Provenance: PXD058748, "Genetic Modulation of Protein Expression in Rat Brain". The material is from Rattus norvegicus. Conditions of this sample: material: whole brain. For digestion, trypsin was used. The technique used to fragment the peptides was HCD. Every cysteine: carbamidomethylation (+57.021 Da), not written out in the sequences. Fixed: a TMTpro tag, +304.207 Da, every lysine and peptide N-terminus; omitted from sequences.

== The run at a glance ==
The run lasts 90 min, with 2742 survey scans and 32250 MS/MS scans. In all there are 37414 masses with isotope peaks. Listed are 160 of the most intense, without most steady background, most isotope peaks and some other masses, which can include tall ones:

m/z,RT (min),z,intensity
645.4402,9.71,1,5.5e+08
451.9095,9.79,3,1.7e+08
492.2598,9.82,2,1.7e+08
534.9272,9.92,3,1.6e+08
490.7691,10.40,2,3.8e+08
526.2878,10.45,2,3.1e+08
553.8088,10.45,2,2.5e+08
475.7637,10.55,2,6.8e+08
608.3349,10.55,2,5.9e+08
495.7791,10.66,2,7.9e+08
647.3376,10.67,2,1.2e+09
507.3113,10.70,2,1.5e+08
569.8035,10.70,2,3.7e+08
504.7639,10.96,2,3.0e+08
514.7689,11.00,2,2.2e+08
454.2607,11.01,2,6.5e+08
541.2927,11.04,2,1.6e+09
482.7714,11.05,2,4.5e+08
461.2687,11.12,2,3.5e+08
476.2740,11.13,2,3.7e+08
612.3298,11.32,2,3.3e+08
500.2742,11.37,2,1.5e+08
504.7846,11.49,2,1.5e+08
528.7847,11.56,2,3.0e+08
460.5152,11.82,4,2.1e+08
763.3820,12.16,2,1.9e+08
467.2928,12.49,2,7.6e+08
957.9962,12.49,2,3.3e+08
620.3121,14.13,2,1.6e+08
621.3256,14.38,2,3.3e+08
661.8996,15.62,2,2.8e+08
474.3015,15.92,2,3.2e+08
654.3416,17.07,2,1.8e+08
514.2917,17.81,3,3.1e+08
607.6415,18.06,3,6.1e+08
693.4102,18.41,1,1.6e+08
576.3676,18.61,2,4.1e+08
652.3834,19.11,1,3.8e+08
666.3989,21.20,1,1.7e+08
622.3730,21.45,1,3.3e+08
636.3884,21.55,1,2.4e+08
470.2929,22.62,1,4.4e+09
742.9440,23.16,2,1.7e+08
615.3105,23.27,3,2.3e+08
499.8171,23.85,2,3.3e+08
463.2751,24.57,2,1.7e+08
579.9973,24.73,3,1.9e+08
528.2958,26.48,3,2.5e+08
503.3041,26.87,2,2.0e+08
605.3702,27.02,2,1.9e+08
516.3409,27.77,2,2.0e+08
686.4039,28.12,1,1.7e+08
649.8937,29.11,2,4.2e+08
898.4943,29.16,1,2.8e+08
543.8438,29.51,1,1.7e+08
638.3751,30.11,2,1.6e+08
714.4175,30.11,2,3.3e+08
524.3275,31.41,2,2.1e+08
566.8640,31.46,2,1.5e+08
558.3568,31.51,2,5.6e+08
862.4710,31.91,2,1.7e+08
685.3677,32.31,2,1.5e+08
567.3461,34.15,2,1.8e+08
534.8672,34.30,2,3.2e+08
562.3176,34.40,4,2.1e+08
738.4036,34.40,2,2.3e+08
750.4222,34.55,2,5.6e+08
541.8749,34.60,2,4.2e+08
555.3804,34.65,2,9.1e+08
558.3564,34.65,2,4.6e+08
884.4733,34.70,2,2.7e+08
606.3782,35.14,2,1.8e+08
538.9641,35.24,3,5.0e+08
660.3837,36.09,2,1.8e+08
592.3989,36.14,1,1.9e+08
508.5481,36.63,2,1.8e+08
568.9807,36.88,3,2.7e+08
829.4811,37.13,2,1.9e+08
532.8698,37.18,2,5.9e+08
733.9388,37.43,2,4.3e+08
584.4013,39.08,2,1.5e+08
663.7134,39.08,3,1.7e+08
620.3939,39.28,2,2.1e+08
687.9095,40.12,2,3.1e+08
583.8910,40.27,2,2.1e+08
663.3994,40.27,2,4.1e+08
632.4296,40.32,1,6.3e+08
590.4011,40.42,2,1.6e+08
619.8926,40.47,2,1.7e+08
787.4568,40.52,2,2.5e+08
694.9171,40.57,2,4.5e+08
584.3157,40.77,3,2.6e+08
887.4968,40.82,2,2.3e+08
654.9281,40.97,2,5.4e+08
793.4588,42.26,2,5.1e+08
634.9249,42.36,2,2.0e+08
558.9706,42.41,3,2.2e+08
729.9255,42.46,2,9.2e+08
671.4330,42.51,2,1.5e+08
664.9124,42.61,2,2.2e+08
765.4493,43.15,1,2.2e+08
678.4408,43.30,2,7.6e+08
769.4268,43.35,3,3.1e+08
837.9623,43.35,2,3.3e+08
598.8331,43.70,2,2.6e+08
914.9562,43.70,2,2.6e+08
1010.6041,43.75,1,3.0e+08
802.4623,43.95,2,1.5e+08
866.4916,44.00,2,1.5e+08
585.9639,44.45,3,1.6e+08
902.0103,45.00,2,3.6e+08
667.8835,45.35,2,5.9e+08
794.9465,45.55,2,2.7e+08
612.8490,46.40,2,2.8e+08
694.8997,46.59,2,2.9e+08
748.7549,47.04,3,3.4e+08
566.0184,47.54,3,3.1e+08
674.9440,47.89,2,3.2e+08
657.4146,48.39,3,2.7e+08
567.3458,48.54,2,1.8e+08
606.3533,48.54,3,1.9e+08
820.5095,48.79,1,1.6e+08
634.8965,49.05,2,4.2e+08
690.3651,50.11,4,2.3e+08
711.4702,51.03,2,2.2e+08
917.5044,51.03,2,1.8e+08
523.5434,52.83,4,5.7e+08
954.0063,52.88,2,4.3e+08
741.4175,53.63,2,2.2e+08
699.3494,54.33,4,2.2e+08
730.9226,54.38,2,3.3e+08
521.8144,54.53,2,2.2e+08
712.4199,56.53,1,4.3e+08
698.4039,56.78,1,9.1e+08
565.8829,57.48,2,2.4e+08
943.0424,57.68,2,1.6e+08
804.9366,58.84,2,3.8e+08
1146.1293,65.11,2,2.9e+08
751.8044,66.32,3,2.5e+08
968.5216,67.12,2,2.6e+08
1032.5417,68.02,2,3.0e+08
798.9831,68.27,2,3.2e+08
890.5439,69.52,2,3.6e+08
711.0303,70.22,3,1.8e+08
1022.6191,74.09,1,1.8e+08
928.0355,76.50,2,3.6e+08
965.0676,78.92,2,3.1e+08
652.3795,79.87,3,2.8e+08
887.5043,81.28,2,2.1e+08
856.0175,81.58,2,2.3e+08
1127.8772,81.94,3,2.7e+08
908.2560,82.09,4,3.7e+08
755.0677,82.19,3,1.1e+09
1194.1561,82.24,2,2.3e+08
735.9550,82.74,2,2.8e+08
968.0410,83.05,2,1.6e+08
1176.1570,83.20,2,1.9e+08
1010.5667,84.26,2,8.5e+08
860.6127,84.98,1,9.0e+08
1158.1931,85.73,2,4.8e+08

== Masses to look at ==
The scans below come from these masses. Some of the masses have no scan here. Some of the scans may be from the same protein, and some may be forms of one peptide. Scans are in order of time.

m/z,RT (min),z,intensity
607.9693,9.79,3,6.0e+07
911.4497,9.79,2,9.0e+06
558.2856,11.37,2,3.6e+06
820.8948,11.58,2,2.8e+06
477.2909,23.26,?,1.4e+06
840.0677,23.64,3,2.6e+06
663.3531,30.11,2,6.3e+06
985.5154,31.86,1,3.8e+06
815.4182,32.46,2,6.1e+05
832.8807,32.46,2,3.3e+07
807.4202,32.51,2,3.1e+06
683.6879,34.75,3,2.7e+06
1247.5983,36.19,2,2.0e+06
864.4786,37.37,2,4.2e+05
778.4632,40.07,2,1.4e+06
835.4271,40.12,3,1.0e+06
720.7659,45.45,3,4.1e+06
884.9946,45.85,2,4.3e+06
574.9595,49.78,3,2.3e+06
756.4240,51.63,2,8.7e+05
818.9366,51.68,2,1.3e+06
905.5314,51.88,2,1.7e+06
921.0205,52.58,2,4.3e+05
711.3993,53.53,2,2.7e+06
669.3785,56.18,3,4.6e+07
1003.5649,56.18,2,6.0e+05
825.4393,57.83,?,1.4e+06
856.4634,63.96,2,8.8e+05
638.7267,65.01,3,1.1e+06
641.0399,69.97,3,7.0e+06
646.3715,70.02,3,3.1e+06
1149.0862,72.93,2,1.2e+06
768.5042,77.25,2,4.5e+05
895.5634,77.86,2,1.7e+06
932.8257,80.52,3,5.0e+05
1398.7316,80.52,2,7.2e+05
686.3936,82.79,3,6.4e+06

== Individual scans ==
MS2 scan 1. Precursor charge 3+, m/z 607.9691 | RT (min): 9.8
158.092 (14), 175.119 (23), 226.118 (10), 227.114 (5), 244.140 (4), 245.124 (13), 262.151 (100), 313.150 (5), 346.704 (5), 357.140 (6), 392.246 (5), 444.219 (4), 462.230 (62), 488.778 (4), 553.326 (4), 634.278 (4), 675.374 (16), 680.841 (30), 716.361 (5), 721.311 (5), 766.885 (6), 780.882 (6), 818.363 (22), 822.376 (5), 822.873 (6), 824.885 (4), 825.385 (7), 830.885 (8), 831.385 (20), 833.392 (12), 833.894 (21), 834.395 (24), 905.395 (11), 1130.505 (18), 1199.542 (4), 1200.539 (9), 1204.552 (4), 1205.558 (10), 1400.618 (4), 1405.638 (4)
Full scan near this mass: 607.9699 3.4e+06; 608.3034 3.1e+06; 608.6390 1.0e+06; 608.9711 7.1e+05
What each peak is:
- y1 +R, 175.119
- y2 +S, 262.151
- y4 +AE, 462.230
- y6 +GD, 634.278
- y7 +S, 721.311
- y8 +P, 818.363
- y9 +S, 905.395
- y11 +PQ, 1130.505
- b1 +S, 392.246
- b4++ +GSR, 346.704
- b11++, 680.841
- b12++ +A, 716.361
- b13++ +E, 780.882
- y1-NH3, 158.092
- y2-H2O, 244.140
- y2-NH3, 245.124
- y4-H2O, 444.219
- b4-NH3, 675.374
- int. PQ, 226.118
- int. PQS, 313.150
- int. PSGD, 357.140
Candidate: SGSRPQSPSGDAESR - very high
From: Kelch repeat and BTB domain containing 11 (Kbtbd11, D4A5J1)

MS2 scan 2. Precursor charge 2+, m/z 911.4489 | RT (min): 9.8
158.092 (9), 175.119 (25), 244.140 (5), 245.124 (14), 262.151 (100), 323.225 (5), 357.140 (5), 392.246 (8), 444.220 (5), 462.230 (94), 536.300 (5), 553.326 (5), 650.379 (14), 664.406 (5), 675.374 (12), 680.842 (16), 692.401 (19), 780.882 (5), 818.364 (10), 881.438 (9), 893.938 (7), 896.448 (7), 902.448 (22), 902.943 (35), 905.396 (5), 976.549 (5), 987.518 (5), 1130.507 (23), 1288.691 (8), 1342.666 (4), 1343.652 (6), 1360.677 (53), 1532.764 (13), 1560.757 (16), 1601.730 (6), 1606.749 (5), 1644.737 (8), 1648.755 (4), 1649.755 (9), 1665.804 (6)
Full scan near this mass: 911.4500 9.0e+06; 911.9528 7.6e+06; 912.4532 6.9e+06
Same neutral mass as scan 1, in a different charge state and at about the same time. Recurring here: scan 1's b11++, b13++, y1, y2, y4, y8, y9 and y11.
What each peak is:
- y1 +R, 175.119
- y2 +S, 262.151
- y4 +AE, 462.230
- y8, 818.364
- y9 +S, 905.396
- y11 +PQ, 1130.507
- b1 +S, 392.246
- b3 +GS, 536.300
- b4 +R, 692.401
- b11, 1360.677
- b11++, 680.842
- b13 +AE, 1560.757
- b13++, 780.882
- y1-NH3, 158.092
- y2-H2O, 244.140
- y2-NH3, 245.124
- y4-H2O, 444.220
- b4-NH3, 675.374
- b7-NH3, 987.518
- b11-H2O, 1342.666
- b11-NH3, 1343.652
- a4, 664.406
- a13, 1532.764
- p-H2O++, 902.448
- p-NH3++, 902.943
- int. PSGD, 357.140
Candidate: SGSRPQSPSGDAESR - high
From: Kelch repeat and BTB domain containing 11 (Kbtbd11, D4A5J1)

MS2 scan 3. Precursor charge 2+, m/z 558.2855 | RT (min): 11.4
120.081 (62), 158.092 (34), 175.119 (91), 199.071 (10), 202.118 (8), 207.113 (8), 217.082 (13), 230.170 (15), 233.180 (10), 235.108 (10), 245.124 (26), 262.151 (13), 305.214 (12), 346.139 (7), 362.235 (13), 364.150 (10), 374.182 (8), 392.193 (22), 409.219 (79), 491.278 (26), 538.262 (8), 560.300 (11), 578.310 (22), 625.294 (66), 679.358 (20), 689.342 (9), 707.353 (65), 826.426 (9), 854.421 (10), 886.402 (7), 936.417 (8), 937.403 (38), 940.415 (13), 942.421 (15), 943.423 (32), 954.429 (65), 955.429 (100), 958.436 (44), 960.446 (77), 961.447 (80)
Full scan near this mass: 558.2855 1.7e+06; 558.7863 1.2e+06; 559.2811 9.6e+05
What each peak is:
- y1 +R, 175.119
- y2 +S, 262.151
- y3 +F, 409.219
- y4 +E, 538.262
- y5 +S, 625.294
- b1 +G, 362.235
- b2 +E, 491.278
- b3 +S, 578.310
- b4 +E, 707.353
- b5 +F, 854.421
- y1-NH3, 158.092
- y2-NH3, 245.124
- y3-NH3, 392.193
- b3-H2O, 560.300
- b4-H2O, 689.342
- a4, 679.358
- a5, 826.426
- int. ES-H2O, 199.071
- int. FS-CO, 207.113
- int. ES, 217.082
- int. FS, 235.108
- int. SEF-H2O, 346.139
- int. SEF, 364.150
- imm(F), 120.081
- whole tag, 305.214
Candidate: GESEFSR - very high
From: DNA repair protein SWI5 homolog (Swi5, A0A8L2QIG3)

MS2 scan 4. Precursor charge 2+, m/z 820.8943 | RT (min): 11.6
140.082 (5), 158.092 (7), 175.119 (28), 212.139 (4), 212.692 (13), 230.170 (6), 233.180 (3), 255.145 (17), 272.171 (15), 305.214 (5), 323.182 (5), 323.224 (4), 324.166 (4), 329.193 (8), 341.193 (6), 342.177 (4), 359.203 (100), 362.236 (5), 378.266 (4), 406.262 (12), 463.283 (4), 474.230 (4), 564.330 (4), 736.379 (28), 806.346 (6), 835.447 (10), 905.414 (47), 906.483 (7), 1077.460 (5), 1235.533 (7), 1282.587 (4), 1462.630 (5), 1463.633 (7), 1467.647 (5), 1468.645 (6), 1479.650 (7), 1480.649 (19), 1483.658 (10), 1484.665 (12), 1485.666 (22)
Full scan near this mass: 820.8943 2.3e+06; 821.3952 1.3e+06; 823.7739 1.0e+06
What each peak is:
- y1 +R, 175.119
- y2 +P, 272.171
- y3 +S, 359.203
- y4 +D, 474.230
- y7 +ATC, 806.346
- y8 +V, 905.414
- y10 +GD, 1077.460
- y12 +GT, 1235.533
- b1 +T, 406.262
- b2 +G, 463.283
- b3 +T, 564.330
- b5 +GD, 736.379
- b6 +V, 835.447
- b7 +A, 906.483
- b10 +TCD, 1282.587
- y1-NH3, 158.092
- y2-NH3, 255.145
- y3-H2O, 341.193
- y3-NH3, 342.177
- a1, 378.266
- whole tag, 305.214
Candidate: TGTGDVATCDSPR - very high
From: Rho guanine nucleotide exchange factor 12 (Arhgef12, Q5BMA6)

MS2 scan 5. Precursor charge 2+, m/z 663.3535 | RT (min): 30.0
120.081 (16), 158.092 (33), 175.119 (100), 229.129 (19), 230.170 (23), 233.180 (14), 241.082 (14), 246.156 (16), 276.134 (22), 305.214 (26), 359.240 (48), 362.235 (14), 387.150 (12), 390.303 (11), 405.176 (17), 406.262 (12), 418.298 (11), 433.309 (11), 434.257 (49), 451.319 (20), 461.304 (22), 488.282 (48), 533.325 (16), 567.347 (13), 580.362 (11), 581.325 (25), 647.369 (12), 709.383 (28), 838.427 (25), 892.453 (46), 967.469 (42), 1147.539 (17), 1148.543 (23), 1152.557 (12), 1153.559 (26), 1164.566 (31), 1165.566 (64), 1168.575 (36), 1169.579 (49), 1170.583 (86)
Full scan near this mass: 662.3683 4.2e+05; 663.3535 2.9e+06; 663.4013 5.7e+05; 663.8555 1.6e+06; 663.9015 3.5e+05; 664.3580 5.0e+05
What each peak is:
- y1 +R, 175.119
- y2 +A, 246.156
- y3 +I, 359.240
- y4 +E, 488.282
- y7 +FQE, 892.453
- b1 +E, 434.257
- b2 +F, 581.325
- b3 +Q, 709.383
- b4 +E, 838.427
- b5 +E, 967.469
- y1-NH3, 158.092
- y2-NH3, 229.129
- a1, 406.262
- int. FQ, 276.134
- int. QEE, 387.150
- int. FQE, 405.176
- imm(F), 120.081
- whole tag, 305.214
Candidate: EFQEEIAR - very high
From: Kinesin-like protein KIF3C (Kif3c, O55165)

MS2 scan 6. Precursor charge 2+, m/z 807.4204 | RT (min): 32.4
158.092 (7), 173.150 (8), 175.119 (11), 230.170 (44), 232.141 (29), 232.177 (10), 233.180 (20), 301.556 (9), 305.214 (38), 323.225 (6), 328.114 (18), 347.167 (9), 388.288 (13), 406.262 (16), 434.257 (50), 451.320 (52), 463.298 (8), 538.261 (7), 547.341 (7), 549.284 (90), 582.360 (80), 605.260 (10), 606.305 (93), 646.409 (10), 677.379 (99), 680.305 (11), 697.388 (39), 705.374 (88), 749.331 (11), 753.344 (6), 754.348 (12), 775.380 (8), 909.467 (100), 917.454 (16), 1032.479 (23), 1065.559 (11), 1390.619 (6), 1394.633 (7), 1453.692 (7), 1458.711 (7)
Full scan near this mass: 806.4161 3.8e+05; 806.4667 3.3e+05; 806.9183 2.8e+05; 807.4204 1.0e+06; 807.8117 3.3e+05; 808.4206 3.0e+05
What each peak is:
- y1 +K, 451.320
- y2 +M, 582.360
- y3 +D, 697.388
- y5 +PD, 909.467
- y7 +GV, 1065.559
- b1 +E, 434.257
- b2 +D, 549.284
- b3 +G, 606.305
- b4 +V, 705.374
- b6 +PD, 917.454
- b7 +D, 1032.479
- a1, 406.262
- a4, 677.379
- int. PDD, 328.114
- whole tag, 305.214
Candidate: EDGVPDDMK - very high
From: Triple functional domain protein (Trio, F1M0Z1)

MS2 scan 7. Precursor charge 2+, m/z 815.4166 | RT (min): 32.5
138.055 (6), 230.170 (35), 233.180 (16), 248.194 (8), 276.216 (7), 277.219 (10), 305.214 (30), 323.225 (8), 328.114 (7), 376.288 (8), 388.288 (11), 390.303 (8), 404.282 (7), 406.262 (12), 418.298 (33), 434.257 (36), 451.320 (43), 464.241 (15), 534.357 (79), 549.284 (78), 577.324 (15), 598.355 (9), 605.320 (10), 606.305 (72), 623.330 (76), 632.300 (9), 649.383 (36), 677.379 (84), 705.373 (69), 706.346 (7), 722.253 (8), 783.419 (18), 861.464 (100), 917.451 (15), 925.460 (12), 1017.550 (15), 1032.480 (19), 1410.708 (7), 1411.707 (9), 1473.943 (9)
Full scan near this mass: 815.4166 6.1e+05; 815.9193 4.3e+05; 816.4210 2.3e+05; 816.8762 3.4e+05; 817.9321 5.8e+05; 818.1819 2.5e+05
Compared with scan 6, the neutral mass is about 15.99 Da heavier. Shared peaks include scan 6's b1, b2, b3, b4, b6, b7 and y1. Moved by the same mass: scan 6's y2 to 598.355, y5 to 925.460.
What each peak is:
- y1 +K, 451.320
- y2 +M[Oxidation], 598.355
- y5 +PDD, 925.460
- b1 +E, 434.257
- b2 +D, 549.284
- b3 +G, 606.305
- b4 +V, 705.373
- b6 +PD, 917.451
- b7 +D, 1032.480
- y2-CH4SO, 534.357
- y3-CH4SO, 649.383
- y5-CH4SO, 861.464
- y7-CH4SO, 1017.550
- a1, 406.262
- a4, 677.379
- p-CH4SO++, 783.419
- int. PDD, 328.114
- whole tag, 305.214
Candidate: EDGVPDDM[Oxidation]K - very high
From: Triple functional domain protein (Trio, F1M0Z1)

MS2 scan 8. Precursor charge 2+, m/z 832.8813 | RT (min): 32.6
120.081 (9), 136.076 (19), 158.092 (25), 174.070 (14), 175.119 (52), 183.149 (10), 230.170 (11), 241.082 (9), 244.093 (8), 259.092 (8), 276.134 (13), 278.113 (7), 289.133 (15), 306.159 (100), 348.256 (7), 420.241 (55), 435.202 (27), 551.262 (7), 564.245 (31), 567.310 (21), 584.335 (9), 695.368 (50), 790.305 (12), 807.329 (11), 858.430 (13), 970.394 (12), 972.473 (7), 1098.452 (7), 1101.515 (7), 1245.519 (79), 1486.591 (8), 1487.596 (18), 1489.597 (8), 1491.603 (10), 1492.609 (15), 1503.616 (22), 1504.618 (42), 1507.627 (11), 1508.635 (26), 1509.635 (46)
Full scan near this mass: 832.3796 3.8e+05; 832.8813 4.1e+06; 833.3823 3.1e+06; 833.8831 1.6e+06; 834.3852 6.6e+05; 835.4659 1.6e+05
What each peak is:
- y1 +R, 175.119
- y2 +M, 306.159
- y3 +E, 435.202
- y4 +E, 564.245
- y6 +NE, 807.329
- y7 +Y, 970.394
- y8 +Q, 1098.452
- y9 +F, 1245.519
- b1 +D, 420.241
- b2 +F, 567.310
- b3 +Q, 695.368
- b4 +Y, 858.430
- b5 +N, 972.473
- b6 +E, 1101.515
- y1-NH3, 158.092
- y2-NH3, 289.133
- y6-NH3, 790.305
- int. EE-H2O, 241.082
- int. NE, 244.093
- int. EE, 259.092
- int. FQ, 276.134
- int. YN, 278.113
- imm(F), 120.081
- imm(Y), 136.076
Candidate: DFQYNEEEMR - very high
From: V-type proton ATPase subunit C 1 (Atp6v1c1, Q5FVI6)

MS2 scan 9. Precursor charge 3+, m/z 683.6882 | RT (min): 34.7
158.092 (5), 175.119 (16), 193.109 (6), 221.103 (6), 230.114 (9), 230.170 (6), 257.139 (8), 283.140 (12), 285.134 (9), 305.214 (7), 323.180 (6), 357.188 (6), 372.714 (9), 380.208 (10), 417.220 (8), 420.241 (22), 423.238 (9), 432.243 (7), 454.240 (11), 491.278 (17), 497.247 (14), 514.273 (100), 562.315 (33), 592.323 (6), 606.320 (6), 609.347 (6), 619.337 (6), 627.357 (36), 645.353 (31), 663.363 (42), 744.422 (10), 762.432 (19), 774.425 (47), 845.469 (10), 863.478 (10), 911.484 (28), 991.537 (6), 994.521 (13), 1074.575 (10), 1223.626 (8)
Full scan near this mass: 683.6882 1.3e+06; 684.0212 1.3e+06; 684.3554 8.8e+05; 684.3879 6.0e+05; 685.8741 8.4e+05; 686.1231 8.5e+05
What each peak is:
- y1 +R, 175.119
- y4 +GQG, 417.220
- y5 +P, 514.273
- y6 +L, 627.357
- y7 +F, 774.425
- y8 +H, 911.484
- b1 +D, 420.241
- b2 +A, 491.278
- b3 +A, 562.315
- b4 +T, 663.363
- b5 +V, 762.432
- b6 +T, 863.478
- b7 +Q, 991.537
- y1-NH3, 158.092
- y5-NH3, 497.247
- y9-CH4SO, 994.521
- y11-CH4SO, 1223.626
- b4-H2O, 645.353
- b5-H2O, 744.422
- b6-H2O, 845.469
- b8-CH4SO, 1074.575
- int. TQ, 230.114
- int. HF-CO, 257.139
- int. PGQ, 283.140
- int. HF, 285.134
- whole tag, 305.214
Candidate: DAATVTQM[Oxidation]HFLPGQGR - very high
From: Lethal(2) giant larvae protein homolog 1 (Llgl1, G3V6I1)

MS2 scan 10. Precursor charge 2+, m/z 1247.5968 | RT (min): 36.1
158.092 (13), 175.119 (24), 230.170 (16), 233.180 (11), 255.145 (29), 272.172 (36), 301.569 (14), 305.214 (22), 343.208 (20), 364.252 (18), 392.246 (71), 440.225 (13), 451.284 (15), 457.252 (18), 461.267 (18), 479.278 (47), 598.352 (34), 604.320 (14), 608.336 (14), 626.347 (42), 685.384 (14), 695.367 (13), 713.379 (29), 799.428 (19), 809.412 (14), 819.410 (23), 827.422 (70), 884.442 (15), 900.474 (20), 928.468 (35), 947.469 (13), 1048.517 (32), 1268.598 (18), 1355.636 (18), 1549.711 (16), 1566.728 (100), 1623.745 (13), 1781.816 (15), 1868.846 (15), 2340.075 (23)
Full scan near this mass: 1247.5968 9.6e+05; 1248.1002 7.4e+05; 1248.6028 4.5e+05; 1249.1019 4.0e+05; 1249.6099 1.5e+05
What each peak is:
- y1 +R, 175.119
- y2 +P, 272.172
- y3 +A, 343.208
- y4 +N, 457.252
- y5 +F, 604.320
- y7 +SQ, 819.410
- y8 +Q, 947.469
- y9 +T, 1048.517
- y11 +GY, 1268.598
- y12 +S, 1355.636
- y14 +PN, 1566.728
- y16 +NT, 1781.816
- y17 +S, 1868.846
- b1 +S, 392.246
- b2 +S, 479.278
- b3 +F, 626.347
- b4 +S, 713.379
- b5 +N, 827.422
- b6 +T, 928.468
- y1-NH3, 158.092
- y2-NH3, 255.145
- y4-NH3, 440.225
- y14-NH3, 1549.711
- b2-H2O, 461.267
- b3-H2O, 608.336
- b4-H2O, 695.367
- b5-H2O, 809.412
- a1, 364.252
- a2, 451.284
- a3, 598.352
- a4, 685.384
- a5, 799.428
- a6, 900.474
- whole tag, 305.214
Candidate: SSFSNTPNSGYTQSQFNAPR - very high
From: Caprin-1 (Caprin1, Q5M9G3)

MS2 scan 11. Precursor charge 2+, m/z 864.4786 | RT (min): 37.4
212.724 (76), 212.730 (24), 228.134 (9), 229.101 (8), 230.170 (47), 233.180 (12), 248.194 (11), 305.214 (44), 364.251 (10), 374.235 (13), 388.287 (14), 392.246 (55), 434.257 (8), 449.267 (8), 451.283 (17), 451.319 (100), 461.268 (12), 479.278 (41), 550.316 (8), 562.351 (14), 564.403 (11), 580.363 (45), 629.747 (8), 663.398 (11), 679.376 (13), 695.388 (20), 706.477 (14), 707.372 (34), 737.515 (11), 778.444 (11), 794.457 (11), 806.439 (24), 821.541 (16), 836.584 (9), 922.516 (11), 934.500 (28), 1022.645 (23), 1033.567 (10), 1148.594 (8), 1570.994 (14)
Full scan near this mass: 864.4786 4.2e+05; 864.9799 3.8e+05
What each peak is:
- y1 +K, 451.319
- y2 +E, 580.363
- y3 +D, 695.388
- y4 +V, 794.457
- y5 +Q, 922.516
- b1 +S, 392.246
- b2 +S, 479.278
- b4 +PM, 707.372
- b5 +V, 806.439
- b6 +Q, 934.500
- b7 +V, 1033.567
- b8 +D, 1148.594
- y2-H2O, 562.351
- b2-H2O, 461.268
- a1, 364.251
- a2, 451.283
- a4, 679.376
- a5, 778.444
- int. VQ, 228.134
- int. PM, 229.101
- whole tag, 305.214
Candidate: SSPMVQVDEK - very high
From: La ribonucleoprotein 4 (Larp4, A0A8I6ABX4)

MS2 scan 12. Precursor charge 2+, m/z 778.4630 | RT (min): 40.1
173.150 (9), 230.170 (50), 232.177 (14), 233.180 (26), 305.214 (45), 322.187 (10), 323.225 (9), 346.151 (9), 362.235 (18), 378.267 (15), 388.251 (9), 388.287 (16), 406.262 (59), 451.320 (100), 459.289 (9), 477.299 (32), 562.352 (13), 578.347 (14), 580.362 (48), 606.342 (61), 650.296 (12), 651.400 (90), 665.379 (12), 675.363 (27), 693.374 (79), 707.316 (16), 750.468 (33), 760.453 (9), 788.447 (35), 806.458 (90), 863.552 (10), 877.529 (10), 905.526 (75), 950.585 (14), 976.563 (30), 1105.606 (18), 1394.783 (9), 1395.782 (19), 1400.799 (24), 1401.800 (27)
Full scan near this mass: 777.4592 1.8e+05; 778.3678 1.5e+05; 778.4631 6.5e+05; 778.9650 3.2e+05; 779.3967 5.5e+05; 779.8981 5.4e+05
What each peak is:
- y1 +K, 451.320
- y2 +E, 580.362
- y3 +A, 651.400
- y4 +V, 750.468
- b1 +T, 406.262
- b2 +A, 477.299
- b5 +LDT, 806.458
- b6 +V, 905.526
- b7 +A, 976.563
- b8 +E, 1105.606
- y2-H2O, 562.352
- b2-H2O, 459.289
- b5-H2O, 788.447
- a1, 378.267
- a6, 877.529
- whole tag, 305.214
Candidate: TALDTVAEK - moderate

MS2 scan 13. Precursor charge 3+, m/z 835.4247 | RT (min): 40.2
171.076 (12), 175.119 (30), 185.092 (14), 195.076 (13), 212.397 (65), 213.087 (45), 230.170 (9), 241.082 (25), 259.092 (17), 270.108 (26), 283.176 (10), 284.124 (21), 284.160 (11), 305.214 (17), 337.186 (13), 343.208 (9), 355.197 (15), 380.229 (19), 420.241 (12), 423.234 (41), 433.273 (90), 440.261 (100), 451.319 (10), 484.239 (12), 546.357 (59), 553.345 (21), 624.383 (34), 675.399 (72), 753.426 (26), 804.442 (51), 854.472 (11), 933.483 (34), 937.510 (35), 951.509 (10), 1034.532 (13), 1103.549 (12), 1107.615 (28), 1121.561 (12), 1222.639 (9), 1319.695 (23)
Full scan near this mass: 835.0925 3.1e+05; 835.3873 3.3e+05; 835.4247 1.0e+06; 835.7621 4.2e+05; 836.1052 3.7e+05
What each peak is:
- y1 +R, 175.119
- y3 +PA, 343.208
- y4 +P, 440.261
- y5 +L, 553.345
- y6 +A, 624.383
- y7 +E, 753.426
- y8 +T, 854.472
- b1 +Q, 433.273
- b2 +L, 546.357
- b3 +E, 675.399
- b4 +E, 804.442
- b5 +E, 933.483
- b6 +T, 1034.532
- b7 +S, 1121.561
- y4-NH3, 423.234
- y9-CH4SO, 937.510
- y11-CH4SO, 1107.615
- y12-CH4SO, 1222.639
- y13-CH4SO, 1319.695
- b7-H2O, 1103.549
- int. SP, 185.092
- int. PD, 213.087
- int. EE-H2O, 241.082
- int. EE, 259.092
- int. PDG, 270.108
- whole tag, 305.214
Candidate: QLEEETSPDGIM[Oxidation]TEALPPAR - very high
From: NADH dehydrogenase [ubiquinone] 1 beta subcomplex subunit 9 (Ndufb9, B5DER0)

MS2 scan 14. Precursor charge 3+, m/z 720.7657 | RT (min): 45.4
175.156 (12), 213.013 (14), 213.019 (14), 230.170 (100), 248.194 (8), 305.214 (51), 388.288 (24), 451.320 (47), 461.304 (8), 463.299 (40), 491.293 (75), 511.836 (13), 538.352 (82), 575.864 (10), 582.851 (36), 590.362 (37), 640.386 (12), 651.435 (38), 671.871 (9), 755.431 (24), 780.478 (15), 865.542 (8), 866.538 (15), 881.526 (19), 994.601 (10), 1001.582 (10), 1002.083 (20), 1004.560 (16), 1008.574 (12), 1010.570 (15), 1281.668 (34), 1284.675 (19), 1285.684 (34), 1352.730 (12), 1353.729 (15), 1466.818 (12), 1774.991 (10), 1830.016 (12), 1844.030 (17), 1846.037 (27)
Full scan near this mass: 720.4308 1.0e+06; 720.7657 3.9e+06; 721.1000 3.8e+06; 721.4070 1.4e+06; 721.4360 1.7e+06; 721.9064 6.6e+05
What each peak is:
- y1 +K, 451.320
- y2 +S, 538.352
- y3 +I, 651.435
- y4 +E, 780.478
- y5 +T, 881.526
- y6 +E, 1010.570
- b1 +W, 491.293
- b2 +V, 590.362
- b3++ +K, 511.836
- b4++ +Q, 575.864
- b5++ +E, 640.386
- b7++ +TE, 755.431
- a1, 463.299
- whole tag, 305.214
Candidate: WVKQETEISK - very high
From: Adaptin ear-binding coat-associated protein 1 (Necap1, P69682)

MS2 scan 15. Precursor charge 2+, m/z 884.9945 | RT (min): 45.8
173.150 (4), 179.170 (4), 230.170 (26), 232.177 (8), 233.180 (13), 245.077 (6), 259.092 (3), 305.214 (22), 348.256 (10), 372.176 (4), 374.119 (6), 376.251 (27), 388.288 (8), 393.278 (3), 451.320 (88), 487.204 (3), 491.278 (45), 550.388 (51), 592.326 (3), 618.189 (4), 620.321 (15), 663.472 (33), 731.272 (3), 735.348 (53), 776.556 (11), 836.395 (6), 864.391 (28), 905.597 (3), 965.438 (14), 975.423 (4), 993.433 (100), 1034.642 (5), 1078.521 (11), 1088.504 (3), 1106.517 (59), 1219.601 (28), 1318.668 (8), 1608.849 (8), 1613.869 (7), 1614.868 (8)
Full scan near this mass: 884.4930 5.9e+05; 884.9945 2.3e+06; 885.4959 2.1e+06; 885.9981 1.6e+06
What each peak is:
- y1 +K, 451.320
- y2 +V, 550.388
- y3 +I, 663.472
- y4 +I, 776.556
- y5 +E, 905.597
- y6 +E, 1034.642
- b1 +A, 376.251
- b2 +D, 491.278
- b3 +E, 620.321
- b4 +D, 735.348
- b5 +E, 864.391
- b6 +E, 993.433
- b7 +I, 1106.517
- b8 +I, 1219.601
- b9 +V, 1318.668
- b6-H2O, 975.423
- b7-H2O, 1088.504
- a1, 348.256
- a3, 592.326
- a5, 836.395
- a6, 965.438
- a7, 1078.521
- int. DE, 245.077
- int. EE, 259.092
- int. EEI, 372.176
- int. EDE, 374.119
- int. DEEI, 487.204
- whole tag, 305.214
Candidate: ADEDEEIIVK - very high
From: CCZ1 homolog, vacuolar protein trafficking and biogenesis associated (Ccz1, A0A0G2JUB1)

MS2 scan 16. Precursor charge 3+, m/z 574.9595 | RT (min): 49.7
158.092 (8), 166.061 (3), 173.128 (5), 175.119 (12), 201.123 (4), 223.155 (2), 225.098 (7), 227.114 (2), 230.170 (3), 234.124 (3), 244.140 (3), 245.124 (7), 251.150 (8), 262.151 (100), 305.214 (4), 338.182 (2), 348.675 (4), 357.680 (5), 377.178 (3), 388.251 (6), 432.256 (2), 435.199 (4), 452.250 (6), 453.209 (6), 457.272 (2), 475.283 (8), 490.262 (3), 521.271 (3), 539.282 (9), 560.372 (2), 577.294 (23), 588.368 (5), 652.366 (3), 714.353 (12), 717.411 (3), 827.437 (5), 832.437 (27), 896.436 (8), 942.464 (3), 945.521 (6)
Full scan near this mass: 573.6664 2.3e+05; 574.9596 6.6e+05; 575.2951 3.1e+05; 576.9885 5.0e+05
What each peak is:
- y1 +R, 175.119
- y2 +S, 262.151
- y3 +D, 377.178
- y4 +L, 490.262
- y5 +S, 577.294
- y6 +H, 714.353
- y6++, 357.680
- y7 +L, 827.437
- y8 +D, 942.464
- b1 +M[Oxidation], 452.250
- b2 +S, 539.282
- b3 +L, 652.366
- b5 +ED, 896.436
- y1-NH3, 158.092
- y2-H2O, 244.140
- y2-NH3, 245.124
- y6-H2O++, 348.675
- b2-CH4SO, 475.283
- b2-H2O, 521.271
- b3-CH4SO, 588.368
- b4-CH4SO, 717.411
- b5-CH4SO, 832.437
- b6-CH4SO, 945.521
- int. SL-CO, 173.128
- int. SL, 201.123
- int. LH-CO, 223.155
- int. HS, 225.098
- int. LH, 251.150
- int. LHS, 338.182
- int. DLHS, 453.209
- whole tag, 305.214
Candidate: M[Oxidation]SLEDLHSLDSR - very high
From: Ubiquitin carboxyl-terminal hydrolase CYLD (Cyld, A0ABK0M324)

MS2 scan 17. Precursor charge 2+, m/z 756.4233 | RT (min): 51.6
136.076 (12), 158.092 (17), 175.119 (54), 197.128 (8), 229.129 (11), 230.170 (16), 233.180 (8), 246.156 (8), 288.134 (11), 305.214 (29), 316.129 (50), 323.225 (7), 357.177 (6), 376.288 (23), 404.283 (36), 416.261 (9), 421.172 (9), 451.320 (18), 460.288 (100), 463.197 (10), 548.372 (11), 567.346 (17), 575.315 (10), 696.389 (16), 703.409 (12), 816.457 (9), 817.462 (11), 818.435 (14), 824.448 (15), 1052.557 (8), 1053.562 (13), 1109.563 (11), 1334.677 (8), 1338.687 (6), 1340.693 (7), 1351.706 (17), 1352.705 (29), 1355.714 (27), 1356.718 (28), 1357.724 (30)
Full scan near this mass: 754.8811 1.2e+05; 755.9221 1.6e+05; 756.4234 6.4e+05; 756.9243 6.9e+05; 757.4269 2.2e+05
What each peak is:
- y1 +R, 175.119
- y2 +A, 246.156
- y4 +LT, 460.288
- y5 +D, 575.315
- y7 +QL, 816.457
- b1 +V, 404.283
- b2 +Y, 567.346
- b3 +E, 696.389
- b4 +Q, 824.448
- b6 +LD, 1052.557
- y1-NH3, 158.092
- y2-NH3, 229.129
- a1, 376.288
- int. QLD, 357.177
- int. YEQ, 421.172
- imm(Y), 136.076
- whole tag, 305.214
Candidate: VYEQLDLTAR - very high
From: Similar to paraneoplastic antigen (Predicted) (Cdr2l, A6HKM0)

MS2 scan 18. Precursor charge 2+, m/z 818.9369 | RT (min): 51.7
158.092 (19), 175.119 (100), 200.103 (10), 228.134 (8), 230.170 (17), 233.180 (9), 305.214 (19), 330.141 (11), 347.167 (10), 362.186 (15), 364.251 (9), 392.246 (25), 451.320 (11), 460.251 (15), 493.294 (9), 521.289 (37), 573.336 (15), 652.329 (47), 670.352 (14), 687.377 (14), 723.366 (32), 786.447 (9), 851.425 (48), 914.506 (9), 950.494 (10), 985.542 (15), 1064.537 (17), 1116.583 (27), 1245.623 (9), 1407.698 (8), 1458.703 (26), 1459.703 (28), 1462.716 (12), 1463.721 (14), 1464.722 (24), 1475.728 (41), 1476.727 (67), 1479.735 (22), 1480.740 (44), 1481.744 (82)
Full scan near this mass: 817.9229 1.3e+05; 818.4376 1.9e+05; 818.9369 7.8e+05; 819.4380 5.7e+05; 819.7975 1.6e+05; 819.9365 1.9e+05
What each peak is:
- y1 +R, 175.119
- y3 +GD, 347.167
- y4 +L, 460.251
- y5 +L, 573.336
- y6 +N, 687.377
- y7 +V, 786.447
- y8 +Q, 914.506
- y9 +A, 985.542
- y10 +M, 1116.583
- y11 +E, 1245.623
- b1 +S, 392.246
- b2 +E, 521.289
- b3 +M, 652.329
- b4 +A, 723.366
- b5 +Q, 851.425
- b6 +V, 950.494
- b7 +N, 1064.537
- y1-NH3, 158.092
- y3-NH3, 330.141
- y6-NH3, 670.352
- a1, 364.251
- a2, 493.294
- int. AQ, 200.103
- int. QV, 228.134
- whole tag, 305.214
Candidate: SEMAQVNLLGDR - very high
From: Peptide-N(4)-(N-acetyl-beta-glucosaminyl)asparagine amidase (Ngly1, Q5XI55)

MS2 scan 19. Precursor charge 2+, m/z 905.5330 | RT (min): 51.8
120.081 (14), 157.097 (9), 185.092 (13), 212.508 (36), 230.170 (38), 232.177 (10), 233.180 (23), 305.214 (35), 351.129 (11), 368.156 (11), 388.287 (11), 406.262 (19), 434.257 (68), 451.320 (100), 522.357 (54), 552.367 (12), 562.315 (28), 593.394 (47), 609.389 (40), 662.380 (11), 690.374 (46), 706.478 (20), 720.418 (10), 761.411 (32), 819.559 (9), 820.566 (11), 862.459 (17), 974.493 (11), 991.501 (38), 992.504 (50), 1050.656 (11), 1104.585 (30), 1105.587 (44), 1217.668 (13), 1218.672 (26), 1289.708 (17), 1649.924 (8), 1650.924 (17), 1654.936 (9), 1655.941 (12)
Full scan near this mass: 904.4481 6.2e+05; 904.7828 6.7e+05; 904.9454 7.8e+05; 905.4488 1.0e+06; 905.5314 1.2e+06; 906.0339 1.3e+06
What each peak is:
- y1 +K, 451.320
- y2 +A, 522.357
- y3 +A, 593.394
- y4 +L, 706.478
- y5 +L, 819.559
- b1 +E, 434.257
- b2 +Q, 562.315
- b3 +Q, 690.374
- b4 +A, 761.411
- b5 +T, 862.459
- b6 +E, 991.501
- b7 +L, 1104.585
- b8 +L, 1217.668
- a1, 406.262
- a3, 662.380
- whole tag, 305.214
Candidate: EQQATELLAAK - very high
From: Kinesin-like protein KIF3C (Kif3c, O55165)

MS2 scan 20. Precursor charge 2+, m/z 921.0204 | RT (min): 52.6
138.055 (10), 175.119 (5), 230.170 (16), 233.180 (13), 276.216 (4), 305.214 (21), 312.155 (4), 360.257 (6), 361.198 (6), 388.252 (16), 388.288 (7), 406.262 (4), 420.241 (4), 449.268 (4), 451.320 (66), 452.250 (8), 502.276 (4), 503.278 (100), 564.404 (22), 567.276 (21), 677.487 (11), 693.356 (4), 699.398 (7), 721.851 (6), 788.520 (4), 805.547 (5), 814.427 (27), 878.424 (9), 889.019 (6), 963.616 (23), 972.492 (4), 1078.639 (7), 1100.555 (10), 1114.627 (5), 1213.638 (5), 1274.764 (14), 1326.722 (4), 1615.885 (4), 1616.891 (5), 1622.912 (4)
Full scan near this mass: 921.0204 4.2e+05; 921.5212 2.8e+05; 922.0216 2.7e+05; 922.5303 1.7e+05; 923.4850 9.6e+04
What each peak is:
- y1 +K, 451.320
- y2 +L, 564.404
- y3 +L, 677.487
- y4 +Q, 805.547
- y6 +GT, 963.616
- y7 +D, 1078.639
- y9 +PV, 1274.764
- b1 +M[Oxidation], 452.250
- b2 +D, 567.276
- b5 +PVD, 878.424
- y4-NH3, 788.520
- b2-CH4SO, 503.278
- b4-CH4SO, 699.398
- b5-CH4SO, 814.427
- b7-CH4SO, 972.492
- b8-CH4SO, 1100.555
- b9-CH4SO, 1213.638
- b10-CH4SO, 1326.722
- p-CH4SO++, 889.019
- int. DPV, 312.155
- whole tag, 305.214
Candidate: M[Oxidation]DPVDGTQLLK - very high
From: Metabotropic glutamate receptor 4 (Grm4, P31423)

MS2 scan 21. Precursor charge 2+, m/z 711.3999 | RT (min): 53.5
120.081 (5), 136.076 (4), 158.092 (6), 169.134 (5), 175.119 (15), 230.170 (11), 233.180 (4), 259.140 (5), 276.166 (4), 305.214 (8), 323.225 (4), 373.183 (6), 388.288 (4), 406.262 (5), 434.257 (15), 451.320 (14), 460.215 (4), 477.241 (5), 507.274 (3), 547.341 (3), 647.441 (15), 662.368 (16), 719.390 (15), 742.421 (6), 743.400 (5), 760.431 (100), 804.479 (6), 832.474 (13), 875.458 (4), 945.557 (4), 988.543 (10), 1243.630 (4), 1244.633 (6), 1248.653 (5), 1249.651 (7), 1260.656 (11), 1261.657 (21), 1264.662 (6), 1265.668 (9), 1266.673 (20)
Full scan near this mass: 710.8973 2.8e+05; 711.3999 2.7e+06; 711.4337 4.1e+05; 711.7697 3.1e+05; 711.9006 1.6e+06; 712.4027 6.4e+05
What each peak is:
- y1 +R, 175.119
- y2 +T, 276.166
- y4 +SN, 477.241
- y7 +GLL, 760.431
- y8 +D, 875.458
- y9 +L, 988.543
- b1 +E, 434.257
- b2 +L, 547.341
- b3 +D, 662.368
- b4 +G, 719.390
- b5 +L, 832.474
- b6 +L, 945.557
- y1-NH3, 158.092
- y2-NH3, 259.140
- y3-NH3, 373.183
- y4-NH3, 460.215
- y7-H2O, 742.421
- y7-NH3, 743.400
- a1, 406.262
- a5, 804.479
- whole tag, 305.214
Candidate: ELDGLLSNTR - very high
From: Protocadherin 10 (Pcdh10, D3ZRX7)

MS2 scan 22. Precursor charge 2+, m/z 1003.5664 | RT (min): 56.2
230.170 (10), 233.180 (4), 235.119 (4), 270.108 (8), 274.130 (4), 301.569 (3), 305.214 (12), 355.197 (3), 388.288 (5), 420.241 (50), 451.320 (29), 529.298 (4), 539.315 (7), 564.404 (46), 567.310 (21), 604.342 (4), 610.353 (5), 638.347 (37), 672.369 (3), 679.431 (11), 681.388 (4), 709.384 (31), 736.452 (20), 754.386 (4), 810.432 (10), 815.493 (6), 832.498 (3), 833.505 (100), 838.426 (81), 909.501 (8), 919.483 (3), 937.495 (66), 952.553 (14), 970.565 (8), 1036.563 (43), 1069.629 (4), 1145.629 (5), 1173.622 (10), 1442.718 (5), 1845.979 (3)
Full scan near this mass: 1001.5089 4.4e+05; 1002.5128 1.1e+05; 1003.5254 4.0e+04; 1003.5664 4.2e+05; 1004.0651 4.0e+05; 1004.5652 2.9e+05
What each peak is:
- y1 +K, 451.320
- y2 +L, 564.404
- y3 +D, 679.431
- y4 +G, 736.452
- y5 +P, 833.505
- y6 +H, 970.565
- y7 +V, 1069.629
- b1 +D, 420.241
- b2 +F, 567.310
- b3 +A, 638.347
- b4 +A, 709.384
- b5 +E, 838.426
- b6 +V, 937.495
- b7 +V, 1036.563
- b8 +H, 1173.622
- b11 +PGD, 1442.718
- y5-H2O, 815.493
- y6-H2O, 952.553
- b6-H2O, 919.483
- a2, 539.315
- a3, 610.353
- a4, 681.388
- a5, 810.432
- a6, 909.501
- a8, 1145.629
- int. HP, 235.119
- int. PGD, 270.108
- whole tag, 305.214
Candidate: DFAAEVVHPGDLK - very high
From: Tyrosine--tRNA ligase, cytoplasmic (Yars1, Q4KM49)

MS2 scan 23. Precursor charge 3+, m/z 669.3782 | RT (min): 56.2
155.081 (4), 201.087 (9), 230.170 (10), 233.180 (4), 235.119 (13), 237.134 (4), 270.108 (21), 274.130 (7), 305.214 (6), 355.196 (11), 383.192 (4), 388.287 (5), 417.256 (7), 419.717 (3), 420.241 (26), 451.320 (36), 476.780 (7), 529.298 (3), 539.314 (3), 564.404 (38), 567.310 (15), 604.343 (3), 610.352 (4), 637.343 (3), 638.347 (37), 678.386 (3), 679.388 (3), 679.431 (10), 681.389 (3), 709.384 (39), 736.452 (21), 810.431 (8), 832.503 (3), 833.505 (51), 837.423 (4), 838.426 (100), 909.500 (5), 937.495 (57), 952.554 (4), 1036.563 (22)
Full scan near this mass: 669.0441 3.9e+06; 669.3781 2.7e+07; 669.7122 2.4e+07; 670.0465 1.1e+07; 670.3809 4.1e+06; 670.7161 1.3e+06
Same neutral mass as scan 22, at another charge and at about the same time. The peaks in common include that scan's b5, b6, b7, y1, y2, y3, y4 and y5.
What each peak is:
- y1 +K, 451.320
- y2 +L, 564.404
- y3 +D, 679.431
- y4 +G, 736.452
- y5 +P, 833.505
- y5++, 417.256
- b1 +D, 420.241
- b2 +F, 567.310
- b3 +A, 638.347
- b4 +A, 709.384
- b5 +E, 838.426
- b6 +V, 937.495
- b7 +V, 1036.563
- y6-H2O, 952.554
- y6-H2O++, 476.780
- a2, 539.314
- a3, 610.352
- a4, 681.389
- a5, 810.431
- a6, 909.500
- int. PG, 155.081
- int. AE, 201.087
- int. HP, 235.119
- int. VH, 237.134
- int. PGD, 270.108
- int. PGDL, 383.192
- whole tag, 305.214
Candidate: DFAAEVVHPGDLK - very high
From: Tyrosine--tRNA ligase, cytoplasmic (Yars1, Q4KM49)

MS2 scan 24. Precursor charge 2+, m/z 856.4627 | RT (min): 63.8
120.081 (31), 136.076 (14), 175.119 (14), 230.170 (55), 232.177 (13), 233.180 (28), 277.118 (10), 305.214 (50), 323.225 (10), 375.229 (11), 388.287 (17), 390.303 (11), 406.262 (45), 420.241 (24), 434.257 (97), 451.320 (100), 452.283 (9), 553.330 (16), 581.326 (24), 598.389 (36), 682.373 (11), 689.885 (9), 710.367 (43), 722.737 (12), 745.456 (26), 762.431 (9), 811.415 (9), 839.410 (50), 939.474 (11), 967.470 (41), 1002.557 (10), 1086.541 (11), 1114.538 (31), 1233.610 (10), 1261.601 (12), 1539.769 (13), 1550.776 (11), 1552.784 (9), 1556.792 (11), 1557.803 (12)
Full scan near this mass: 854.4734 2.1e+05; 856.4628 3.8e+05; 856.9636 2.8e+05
What each peak is:
- y1 +K, 451.320
- y2 +F, 598.389
- y3 +F, 745.456
- y5 +EQ, 1002.557
- b1 +E, 434.257
- b2 +F, 581.326
- b3 +E, 710.367
- b4 +E, 839.410
- b5 +Q, 967.470
- b6 +F, 1114.538
- b7 +F, 1261.601
- a1, 406.262
- a2, 553.330
- a3, 682.373
- a4, 811.415
- a5, 939.474
- a6, 1086.541
- a7, 1233.610
- int. FE, 277.118
- imm(F), 120.081
- whole tag, 305.214
Candidate: EFEEQFFK - very high
From: Family with sequence similarity 13, member C (Fam13c, A0ABK0LGU6)

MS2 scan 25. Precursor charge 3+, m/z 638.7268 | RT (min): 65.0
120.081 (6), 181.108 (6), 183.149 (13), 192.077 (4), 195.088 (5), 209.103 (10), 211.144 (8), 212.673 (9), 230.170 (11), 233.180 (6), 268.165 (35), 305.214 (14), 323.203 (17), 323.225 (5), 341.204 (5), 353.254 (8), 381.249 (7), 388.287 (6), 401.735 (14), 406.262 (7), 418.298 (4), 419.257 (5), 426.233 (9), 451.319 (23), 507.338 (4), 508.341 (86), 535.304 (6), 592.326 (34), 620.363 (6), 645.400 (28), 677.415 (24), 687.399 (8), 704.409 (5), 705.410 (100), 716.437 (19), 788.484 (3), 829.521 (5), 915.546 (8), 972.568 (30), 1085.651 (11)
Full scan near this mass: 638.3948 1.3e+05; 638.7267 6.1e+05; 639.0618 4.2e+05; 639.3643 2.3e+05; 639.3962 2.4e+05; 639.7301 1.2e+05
What each peak is:
- y1 +K, 451.319
- y2 +G, 508.341
- y3 +H, 645.400
- y3++, 323.203
- y4 +A, 716.437
- y5 +I, 829.521
- b1 +T, 406.262
- b2 +E, 535.304
- b3 +G, 592.326
- b4 +L, 705.410
- b6 +PL, 915.546
- b7 +G, 972.568
- b8 +L, 1085.651
- b4-H2O, 687.399
- a4, 677.415
- int. AH-CO, 181.108
- int. LP-CO, 183.149
- int. HG, 195.088
- int. AH, 209.103
- int. LP, 211.144
- int. GLP, 268.165
- int. GLPL, 381.249
- whole tag, 305.214
Candidate: TEGLPLGLIAHGK - very high
From: Glutamate receptor ionotropic, NMDA 3A (Grin3a, Q9R1M7)

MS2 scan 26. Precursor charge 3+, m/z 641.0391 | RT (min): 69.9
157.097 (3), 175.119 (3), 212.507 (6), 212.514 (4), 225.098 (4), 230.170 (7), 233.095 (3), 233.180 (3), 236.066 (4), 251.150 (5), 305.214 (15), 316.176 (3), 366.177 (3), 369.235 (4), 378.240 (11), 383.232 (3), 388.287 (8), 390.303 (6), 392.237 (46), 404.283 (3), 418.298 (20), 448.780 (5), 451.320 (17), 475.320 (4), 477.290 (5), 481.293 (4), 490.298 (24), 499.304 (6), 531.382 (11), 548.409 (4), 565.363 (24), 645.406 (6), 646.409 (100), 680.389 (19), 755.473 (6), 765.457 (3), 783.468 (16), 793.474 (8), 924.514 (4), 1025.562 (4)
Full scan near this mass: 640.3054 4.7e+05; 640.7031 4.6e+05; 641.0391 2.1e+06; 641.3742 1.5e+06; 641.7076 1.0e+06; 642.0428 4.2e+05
What each peak is:
- y1 +K, 451.320
- y2 +N, 565.363
- y3 +D, 680.389
- y4 +I, 793.474
- y5 +M, 924.514
- y6 +T, 1025.562
- b1 +I, 418.298
- b2 +L, 531.382
- b3 +D, 646.409
- b4 +H, 783.468
- b4++, 392.237
- b5++ +L, 448.780
- b6++ +T, 499.304
- b4-H2O, 765.457
- b4-H2O++, 383.232
- b6-H2O++, 490.298
- a1, 390.303
- a4, 755.473
- int. TM, 233.095
- int. HL, 251.150
- int. LDH, 366.177
- whole tag, 305.214
Candidate: ILDHLTMIDNK - very high
From: Cytoskeleton-associated protein 5 (Ckap5, A0A8I6ALB1)

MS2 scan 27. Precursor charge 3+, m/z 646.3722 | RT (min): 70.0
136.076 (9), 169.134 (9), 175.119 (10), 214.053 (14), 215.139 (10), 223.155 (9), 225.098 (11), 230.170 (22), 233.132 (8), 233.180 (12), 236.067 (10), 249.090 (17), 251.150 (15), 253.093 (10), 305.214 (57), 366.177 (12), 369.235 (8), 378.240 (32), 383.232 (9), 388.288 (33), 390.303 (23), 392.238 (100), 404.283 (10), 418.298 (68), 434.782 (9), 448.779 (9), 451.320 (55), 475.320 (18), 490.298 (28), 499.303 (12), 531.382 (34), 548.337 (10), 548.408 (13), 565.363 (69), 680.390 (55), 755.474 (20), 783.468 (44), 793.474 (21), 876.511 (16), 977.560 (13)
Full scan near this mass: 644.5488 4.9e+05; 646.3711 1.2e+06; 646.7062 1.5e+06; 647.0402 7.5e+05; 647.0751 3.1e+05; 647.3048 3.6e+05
Against scan 26, this peptide measures about 16.00 Da heavier. The peaks in common include that scan's b4, b4++, b5++, b6++, y1, y2, y3 and y4.
What each peak is:
- y1 +K, 451.320
- y2 +N, 565.363
- y3 +D, 680.390
- y4 +I, 793.474
- b1 +I, 418.298
- b2 +L, 531.382
- b4 +DH, 783.468
- b4++, 392.238
- b5++ +L, 448.779
- b6++ +T, 499.303
- y2-NH3, 548.337
- y5-CH4SO, 876.511
- y6-CH4SO, 977.560
- b4-H2O++, 383.232
- b6-H2O++, 490.298
- a1, 390.303
- a4, 755.474
- int. LT, 215.139
- int. HL-CO, 223.155
- int. DH-CO, 225.098
- int. TM[Oxidation], 249.090
- int. HL, 251.150
- int. DH, 253.093
- int. LDH, 366.177
- whole tag, 305.214
Candidate: ILDHLTM[Oxidation]IDNK - very high
From: Cytoskeleton-associated protein 5 (Ckap5, A0A8I6ALB1)

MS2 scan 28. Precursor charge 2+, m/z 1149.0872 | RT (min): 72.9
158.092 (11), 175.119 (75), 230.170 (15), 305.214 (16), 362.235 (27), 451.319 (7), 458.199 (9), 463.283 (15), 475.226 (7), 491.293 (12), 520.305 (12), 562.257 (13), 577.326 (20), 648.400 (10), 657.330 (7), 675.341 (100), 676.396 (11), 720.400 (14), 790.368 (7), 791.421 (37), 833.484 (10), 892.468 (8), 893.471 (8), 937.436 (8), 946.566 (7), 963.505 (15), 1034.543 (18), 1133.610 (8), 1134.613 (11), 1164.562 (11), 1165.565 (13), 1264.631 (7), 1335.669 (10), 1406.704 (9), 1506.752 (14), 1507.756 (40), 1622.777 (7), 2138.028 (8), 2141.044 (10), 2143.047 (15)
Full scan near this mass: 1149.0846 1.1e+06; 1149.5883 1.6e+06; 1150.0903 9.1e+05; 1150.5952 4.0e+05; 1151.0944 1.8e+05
What each peak is:
- y1 +R, 175.119
- y4 +NAD, 475.226
- y5 +S, 562.257
- y6 +I, 675.341
- y7 +D, 790.368
- y8 +F, 937.436
- y11 +GAV, 1164.562
- y15, 1506.752
- b1 +G, 362.235
- b2 +T, 463.283
- b3 +G, 520.305
- b4 +G, 577.326
- b5 +V, 676.396
- b6 +D, 791.421
- b7 +T, 892.468
- b8 +A, 963.505
- b9 +A, 1034.543
- b10 +V, 1133.610
- y1-NH3, 158.092
- y4-NH3, 458.199
- y6-H2O, 657.330
- a5, 648.400
- whole tag, 305.214
- b7 M+1, 893.471
- b10 M+1, 1134.613
- y11 M+1, 1165.565
Candidate: GTGGVDTAAVGAVFDISNADR - very high
From: Creatine kinase M-type (Ckm, P00564)

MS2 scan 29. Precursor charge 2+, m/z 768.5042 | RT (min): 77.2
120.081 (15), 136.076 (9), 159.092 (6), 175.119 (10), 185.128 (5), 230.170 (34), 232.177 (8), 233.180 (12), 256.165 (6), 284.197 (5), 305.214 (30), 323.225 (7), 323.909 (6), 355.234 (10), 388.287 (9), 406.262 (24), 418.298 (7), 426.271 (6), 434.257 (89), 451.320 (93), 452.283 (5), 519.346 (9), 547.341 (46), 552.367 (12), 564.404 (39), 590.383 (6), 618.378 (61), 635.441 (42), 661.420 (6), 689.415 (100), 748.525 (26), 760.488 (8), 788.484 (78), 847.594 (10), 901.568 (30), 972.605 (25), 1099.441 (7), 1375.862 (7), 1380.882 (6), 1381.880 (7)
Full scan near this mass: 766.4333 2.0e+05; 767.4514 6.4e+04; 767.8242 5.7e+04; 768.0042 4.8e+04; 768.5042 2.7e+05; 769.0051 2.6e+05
What each peak is:
- y1 +K, 451.320
- y2 +L, 564.404
- y3 +A, 635.441
- y4 +I, 748.525
- y5 +V, 847.594
- b1 +E, 434.257
- b2 +L, 547.341
- b3 +A, 618.378
- b4 +A, 689.415
- b5 +V, 788.484
- b6 +I, 901.568
- b7 +A, 972.605
- a1, 406.262
- a2, 519.346
- a3, 590.383
- a4, 661.420
- a5, 760.488
- int. LA, 185.128
- int. LAA, 256.165
- int. AVI, 284.197
- int. LAAV, 355.234
- whole tag, 305.214
Candidate: ELAAVIALK - very high
From: Rap guanine nucleotide exchange factor 5 (Rapgef5, A0A8I6A853)

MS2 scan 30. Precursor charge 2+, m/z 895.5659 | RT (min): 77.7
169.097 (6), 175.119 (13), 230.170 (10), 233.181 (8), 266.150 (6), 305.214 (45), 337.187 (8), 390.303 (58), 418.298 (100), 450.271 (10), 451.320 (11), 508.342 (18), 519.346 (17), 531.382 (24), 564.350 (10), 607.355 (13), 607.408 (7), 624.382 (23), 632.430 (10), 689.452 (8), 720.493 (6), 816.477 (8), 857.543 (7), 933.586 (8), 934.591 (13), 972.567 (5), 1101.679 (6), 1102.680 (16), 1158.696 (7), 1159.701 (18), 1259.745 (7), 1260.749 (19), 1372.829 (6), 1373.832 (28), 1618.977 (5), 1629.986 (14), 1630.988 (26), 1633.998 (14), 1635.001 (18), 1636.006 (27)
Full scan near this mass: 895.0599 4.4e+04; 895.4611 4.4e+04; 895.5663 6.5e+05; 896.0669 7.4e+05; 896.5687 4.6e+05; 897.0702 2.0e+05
What each peak is:
- y1 +R, 175.119
- y6, 624.382
- y9 +PVL, 933.586
- y11 +PA, 1101.679
- y12 +G, 1158.696
- y13 +T, 1259.745
- y14 +I, 1372.829
- b1 +I, 418.298
- b2 +I, 531.382
- b3 +T, 632.430
- b4 +G, 689.452
- b6 +PA, 857.543
- y6-NH3, 607.355
- a1, 390.303
- int. PA, 169.097
- int. PAP, 266.150
- int. PPAA, 337.187
- int. PPAAL, 450.271
- whole tag, 305.214
Candidate: IITGPAPVLPPAALR - very high
From: KH domain-containing RNA-binding protein QKI (Qki, Q91XU1)

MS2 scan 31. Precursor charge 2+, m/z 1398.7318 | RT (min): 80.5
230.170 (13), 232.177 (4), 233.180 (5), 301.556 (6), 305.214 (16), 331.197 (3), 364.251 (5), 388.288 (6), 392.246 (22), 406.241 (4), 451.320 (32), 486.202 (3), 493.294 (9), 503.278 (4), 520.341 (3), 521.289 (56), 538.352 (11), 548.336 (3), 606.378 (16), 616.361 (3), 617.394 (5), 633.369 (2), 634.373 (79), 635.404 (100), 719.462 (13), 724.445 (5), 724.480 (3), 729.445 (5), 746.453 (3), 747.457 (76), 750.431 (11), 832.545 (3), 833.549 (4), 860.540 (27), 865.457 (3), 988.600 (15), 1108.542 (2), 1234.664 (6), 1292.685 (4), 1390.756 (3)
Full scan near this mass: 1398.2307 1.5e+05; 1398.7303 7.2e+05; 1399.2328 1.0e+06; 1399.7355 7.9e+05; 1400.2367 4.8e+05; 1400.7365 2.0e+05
What each peak is:
- y1 +K, 451.320
- y2 +S, 538.352
- y3 +P, 635.404
- y4 +D, 750.431
- y5 +D, 865.457
- y7 +EN, 1108.542
- b1 +S, 392.246
- b2 +E, 521.289
- b3 +L, 634.373
- b4 +L, 747.457
- b5 +I, 860.540
- b6 +Q, 988.600
- b8 +MD, 1234.664
- b10 +GV, 1390.756
- y2-H2O, 520.341
- y3-H2O, 617.394
- b2-H2O, 503.278
- b3-H2O, 616.361
- b4-H2O, 729.445
- a1, 364.251
- a2, 493.294
- a3, 606.378
- a4, 719.462
- a5, 832.545
- whole tag, 305.214
Candidate: SELLIQMDGVGGALENDDPSK - very high
From: Katanin p60 ATPase-containing subunit A-like 1 (Katnal1, Q5XIK7)

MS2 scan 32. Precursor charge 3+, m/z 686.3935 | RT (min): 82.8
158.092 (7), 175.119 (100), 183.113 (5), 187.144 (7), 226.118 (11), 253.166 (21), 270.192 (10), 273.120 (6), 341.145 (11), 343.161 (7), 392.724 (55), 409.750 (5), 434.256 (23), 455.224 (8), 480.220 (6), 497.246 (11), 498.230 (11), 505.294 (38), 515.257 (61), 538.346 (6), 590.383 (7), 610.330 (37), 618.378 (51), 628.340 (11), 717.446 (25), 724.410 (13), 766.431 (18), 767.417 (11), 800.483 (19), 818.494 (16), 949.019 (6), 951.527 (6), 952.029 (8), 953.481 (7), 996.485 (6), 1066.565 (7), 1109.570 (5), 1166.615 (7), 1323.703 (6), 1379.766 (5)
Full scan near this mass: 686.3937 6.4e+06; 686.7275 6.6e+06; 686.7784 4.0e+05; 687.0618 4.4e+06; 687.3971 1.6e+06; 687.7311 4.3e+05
What each peak is:
- y1 +R, 175.119
- y4 +PQD, 515.257
- y6++ +LR, 392.724
- b1 +E, 434.256
- b2 +A, 505.294
- b3 +L, 618.378
- b4 +V, 717.446
- b5 +T, 818.494
- y1-NH3, 158.092
- y2-NH3, 273.120
- y4-H2O, 497.246
- y4-NH3, 498.230
- y6-H2O, 766.431
- y6-NH3, 767.417
- y8-NH3, 996.485
- y9-NH3, 1109.570
- y11-NH3, 1323.703
- b5-H2O, 800.483
- a3, 590.383
- int. PQ, 226.118
- int. LR, 270.192
- int. PQD, 341.145
- int. LND, 343.161
Candidate: EALVTILNDLRPQDR - very high
From: Inter-alpha-trypsin inhibitor heavy chain 5 (Itih5, M0RAR2)

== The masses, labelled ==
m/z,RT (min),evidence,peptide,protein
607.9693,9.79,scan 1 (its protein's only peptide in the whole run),SGSRPQSPSGDAESR,Kbtbd11 (rests on one peptide)
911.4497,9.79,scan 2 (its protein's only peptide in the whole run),SGSRPQSPSGDAESR,Kbtbd11 (rests on one peptide)
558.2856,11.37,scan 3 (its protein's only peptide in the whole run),GESEFSR,Swi5 (rests on one peptide)
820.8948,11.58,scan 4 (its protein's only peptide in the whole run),TGTGDVATCDSPR,Arhgef12 (rests on one peptide)
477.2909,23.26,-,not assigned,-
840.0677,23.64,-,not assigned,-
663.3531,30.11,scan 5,EFQEEIAR,Kif3c
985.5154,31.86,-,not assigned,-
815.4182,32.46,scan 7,EDGVPDDM[Oxidation]K,Trio
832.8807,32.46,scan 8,DFQYNEEEMR,Atp6v1c1
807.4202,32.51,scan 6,EDGVPDDMK,Trio
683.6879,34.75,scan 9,DAATVTQM[Oxidation]HFLPGQGR,Llgl1
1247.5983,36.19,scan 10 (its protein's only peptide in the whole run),SSFSNTPNSGYTQSQFNAPR,Caprin1 (rests on one peptide)
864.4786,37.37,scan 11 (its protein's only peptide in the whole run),SSPMVQVDEK,Larp4 (rests on one peptide)
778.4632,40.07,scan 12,TALDTVAEK (uncertain),-
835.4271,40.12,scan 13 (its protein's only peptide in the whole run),QLEEETSPDGIM[Oxidation]TEALPPAR,Ndufb9 (rests on one peptide)
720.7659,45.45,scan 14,WVKQETEISK,Necap1
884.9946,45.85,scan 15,ADEDEEIIVK,Ccz1
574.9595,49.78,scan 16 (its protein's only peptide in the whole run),M[Oxidation]SLEDLHSLDSR,Cyld (rests on one peptide)
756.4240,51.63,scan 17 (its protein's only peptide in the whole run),VYEQLDLTAR,Cdr2l (rests on one peptide)
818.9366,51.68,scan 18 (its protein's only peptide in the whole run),SEMAQVNLLGDR,Ngly1 (rests on one peptide)
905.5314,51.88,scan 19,EQQATELLAAK,Kif3c
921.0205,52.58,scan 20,M[Oxidation]DPVDGTQLLK,Grm4
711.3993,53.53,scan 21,ELDGLLSNTR,Pcdh10
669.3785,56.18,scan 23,DFAAEVVHPGDLK,Yars1
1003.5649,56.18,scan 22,DFAAEVVHPGDLK,Yars1
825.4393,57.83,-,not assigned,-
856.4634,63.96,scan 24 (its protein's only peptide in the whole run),EFEEQFFK,Fam13c (rests on one peptide)
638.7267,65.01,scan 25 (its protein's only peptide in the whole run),TEGLPLGLIAHGK,Grin3a (rests on one peptide)
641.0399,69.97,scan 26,ILDHLTMIDNK,Ckap5
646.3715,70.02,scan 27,ILDHLTM[Oxidation]IDNK,Ckap5
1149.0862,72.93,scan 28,GTGGVDTAAVGAVFDISNADR,Ckm
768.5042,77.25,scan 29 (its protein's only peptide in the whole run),ELAAVIALK,Rapgef5 (rests on one peptide)
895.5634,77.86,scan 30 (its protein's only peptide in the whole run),IITGPAPVLPPAALR,Qki (rests on one peptide)
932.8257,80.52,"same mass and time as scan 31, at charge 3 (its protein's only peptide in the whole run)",SELLIQMDGVGGALENDDPSK,Katnal1 (rests on one peptide)
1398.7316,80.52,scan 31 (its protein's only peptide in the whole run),SELLIQMDGVGGALENDDPSK,Katnal1 (rests on one peptide)
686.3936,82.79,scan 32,EALVTILNDLRPQDR,Itih5

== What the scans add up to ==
- Scans 5 and 19: 2 peptides of Kinesin-like protein KIF3C (Kif3c, O55165). These scans cover residues 384-391 and 505-515 of its 796 residues.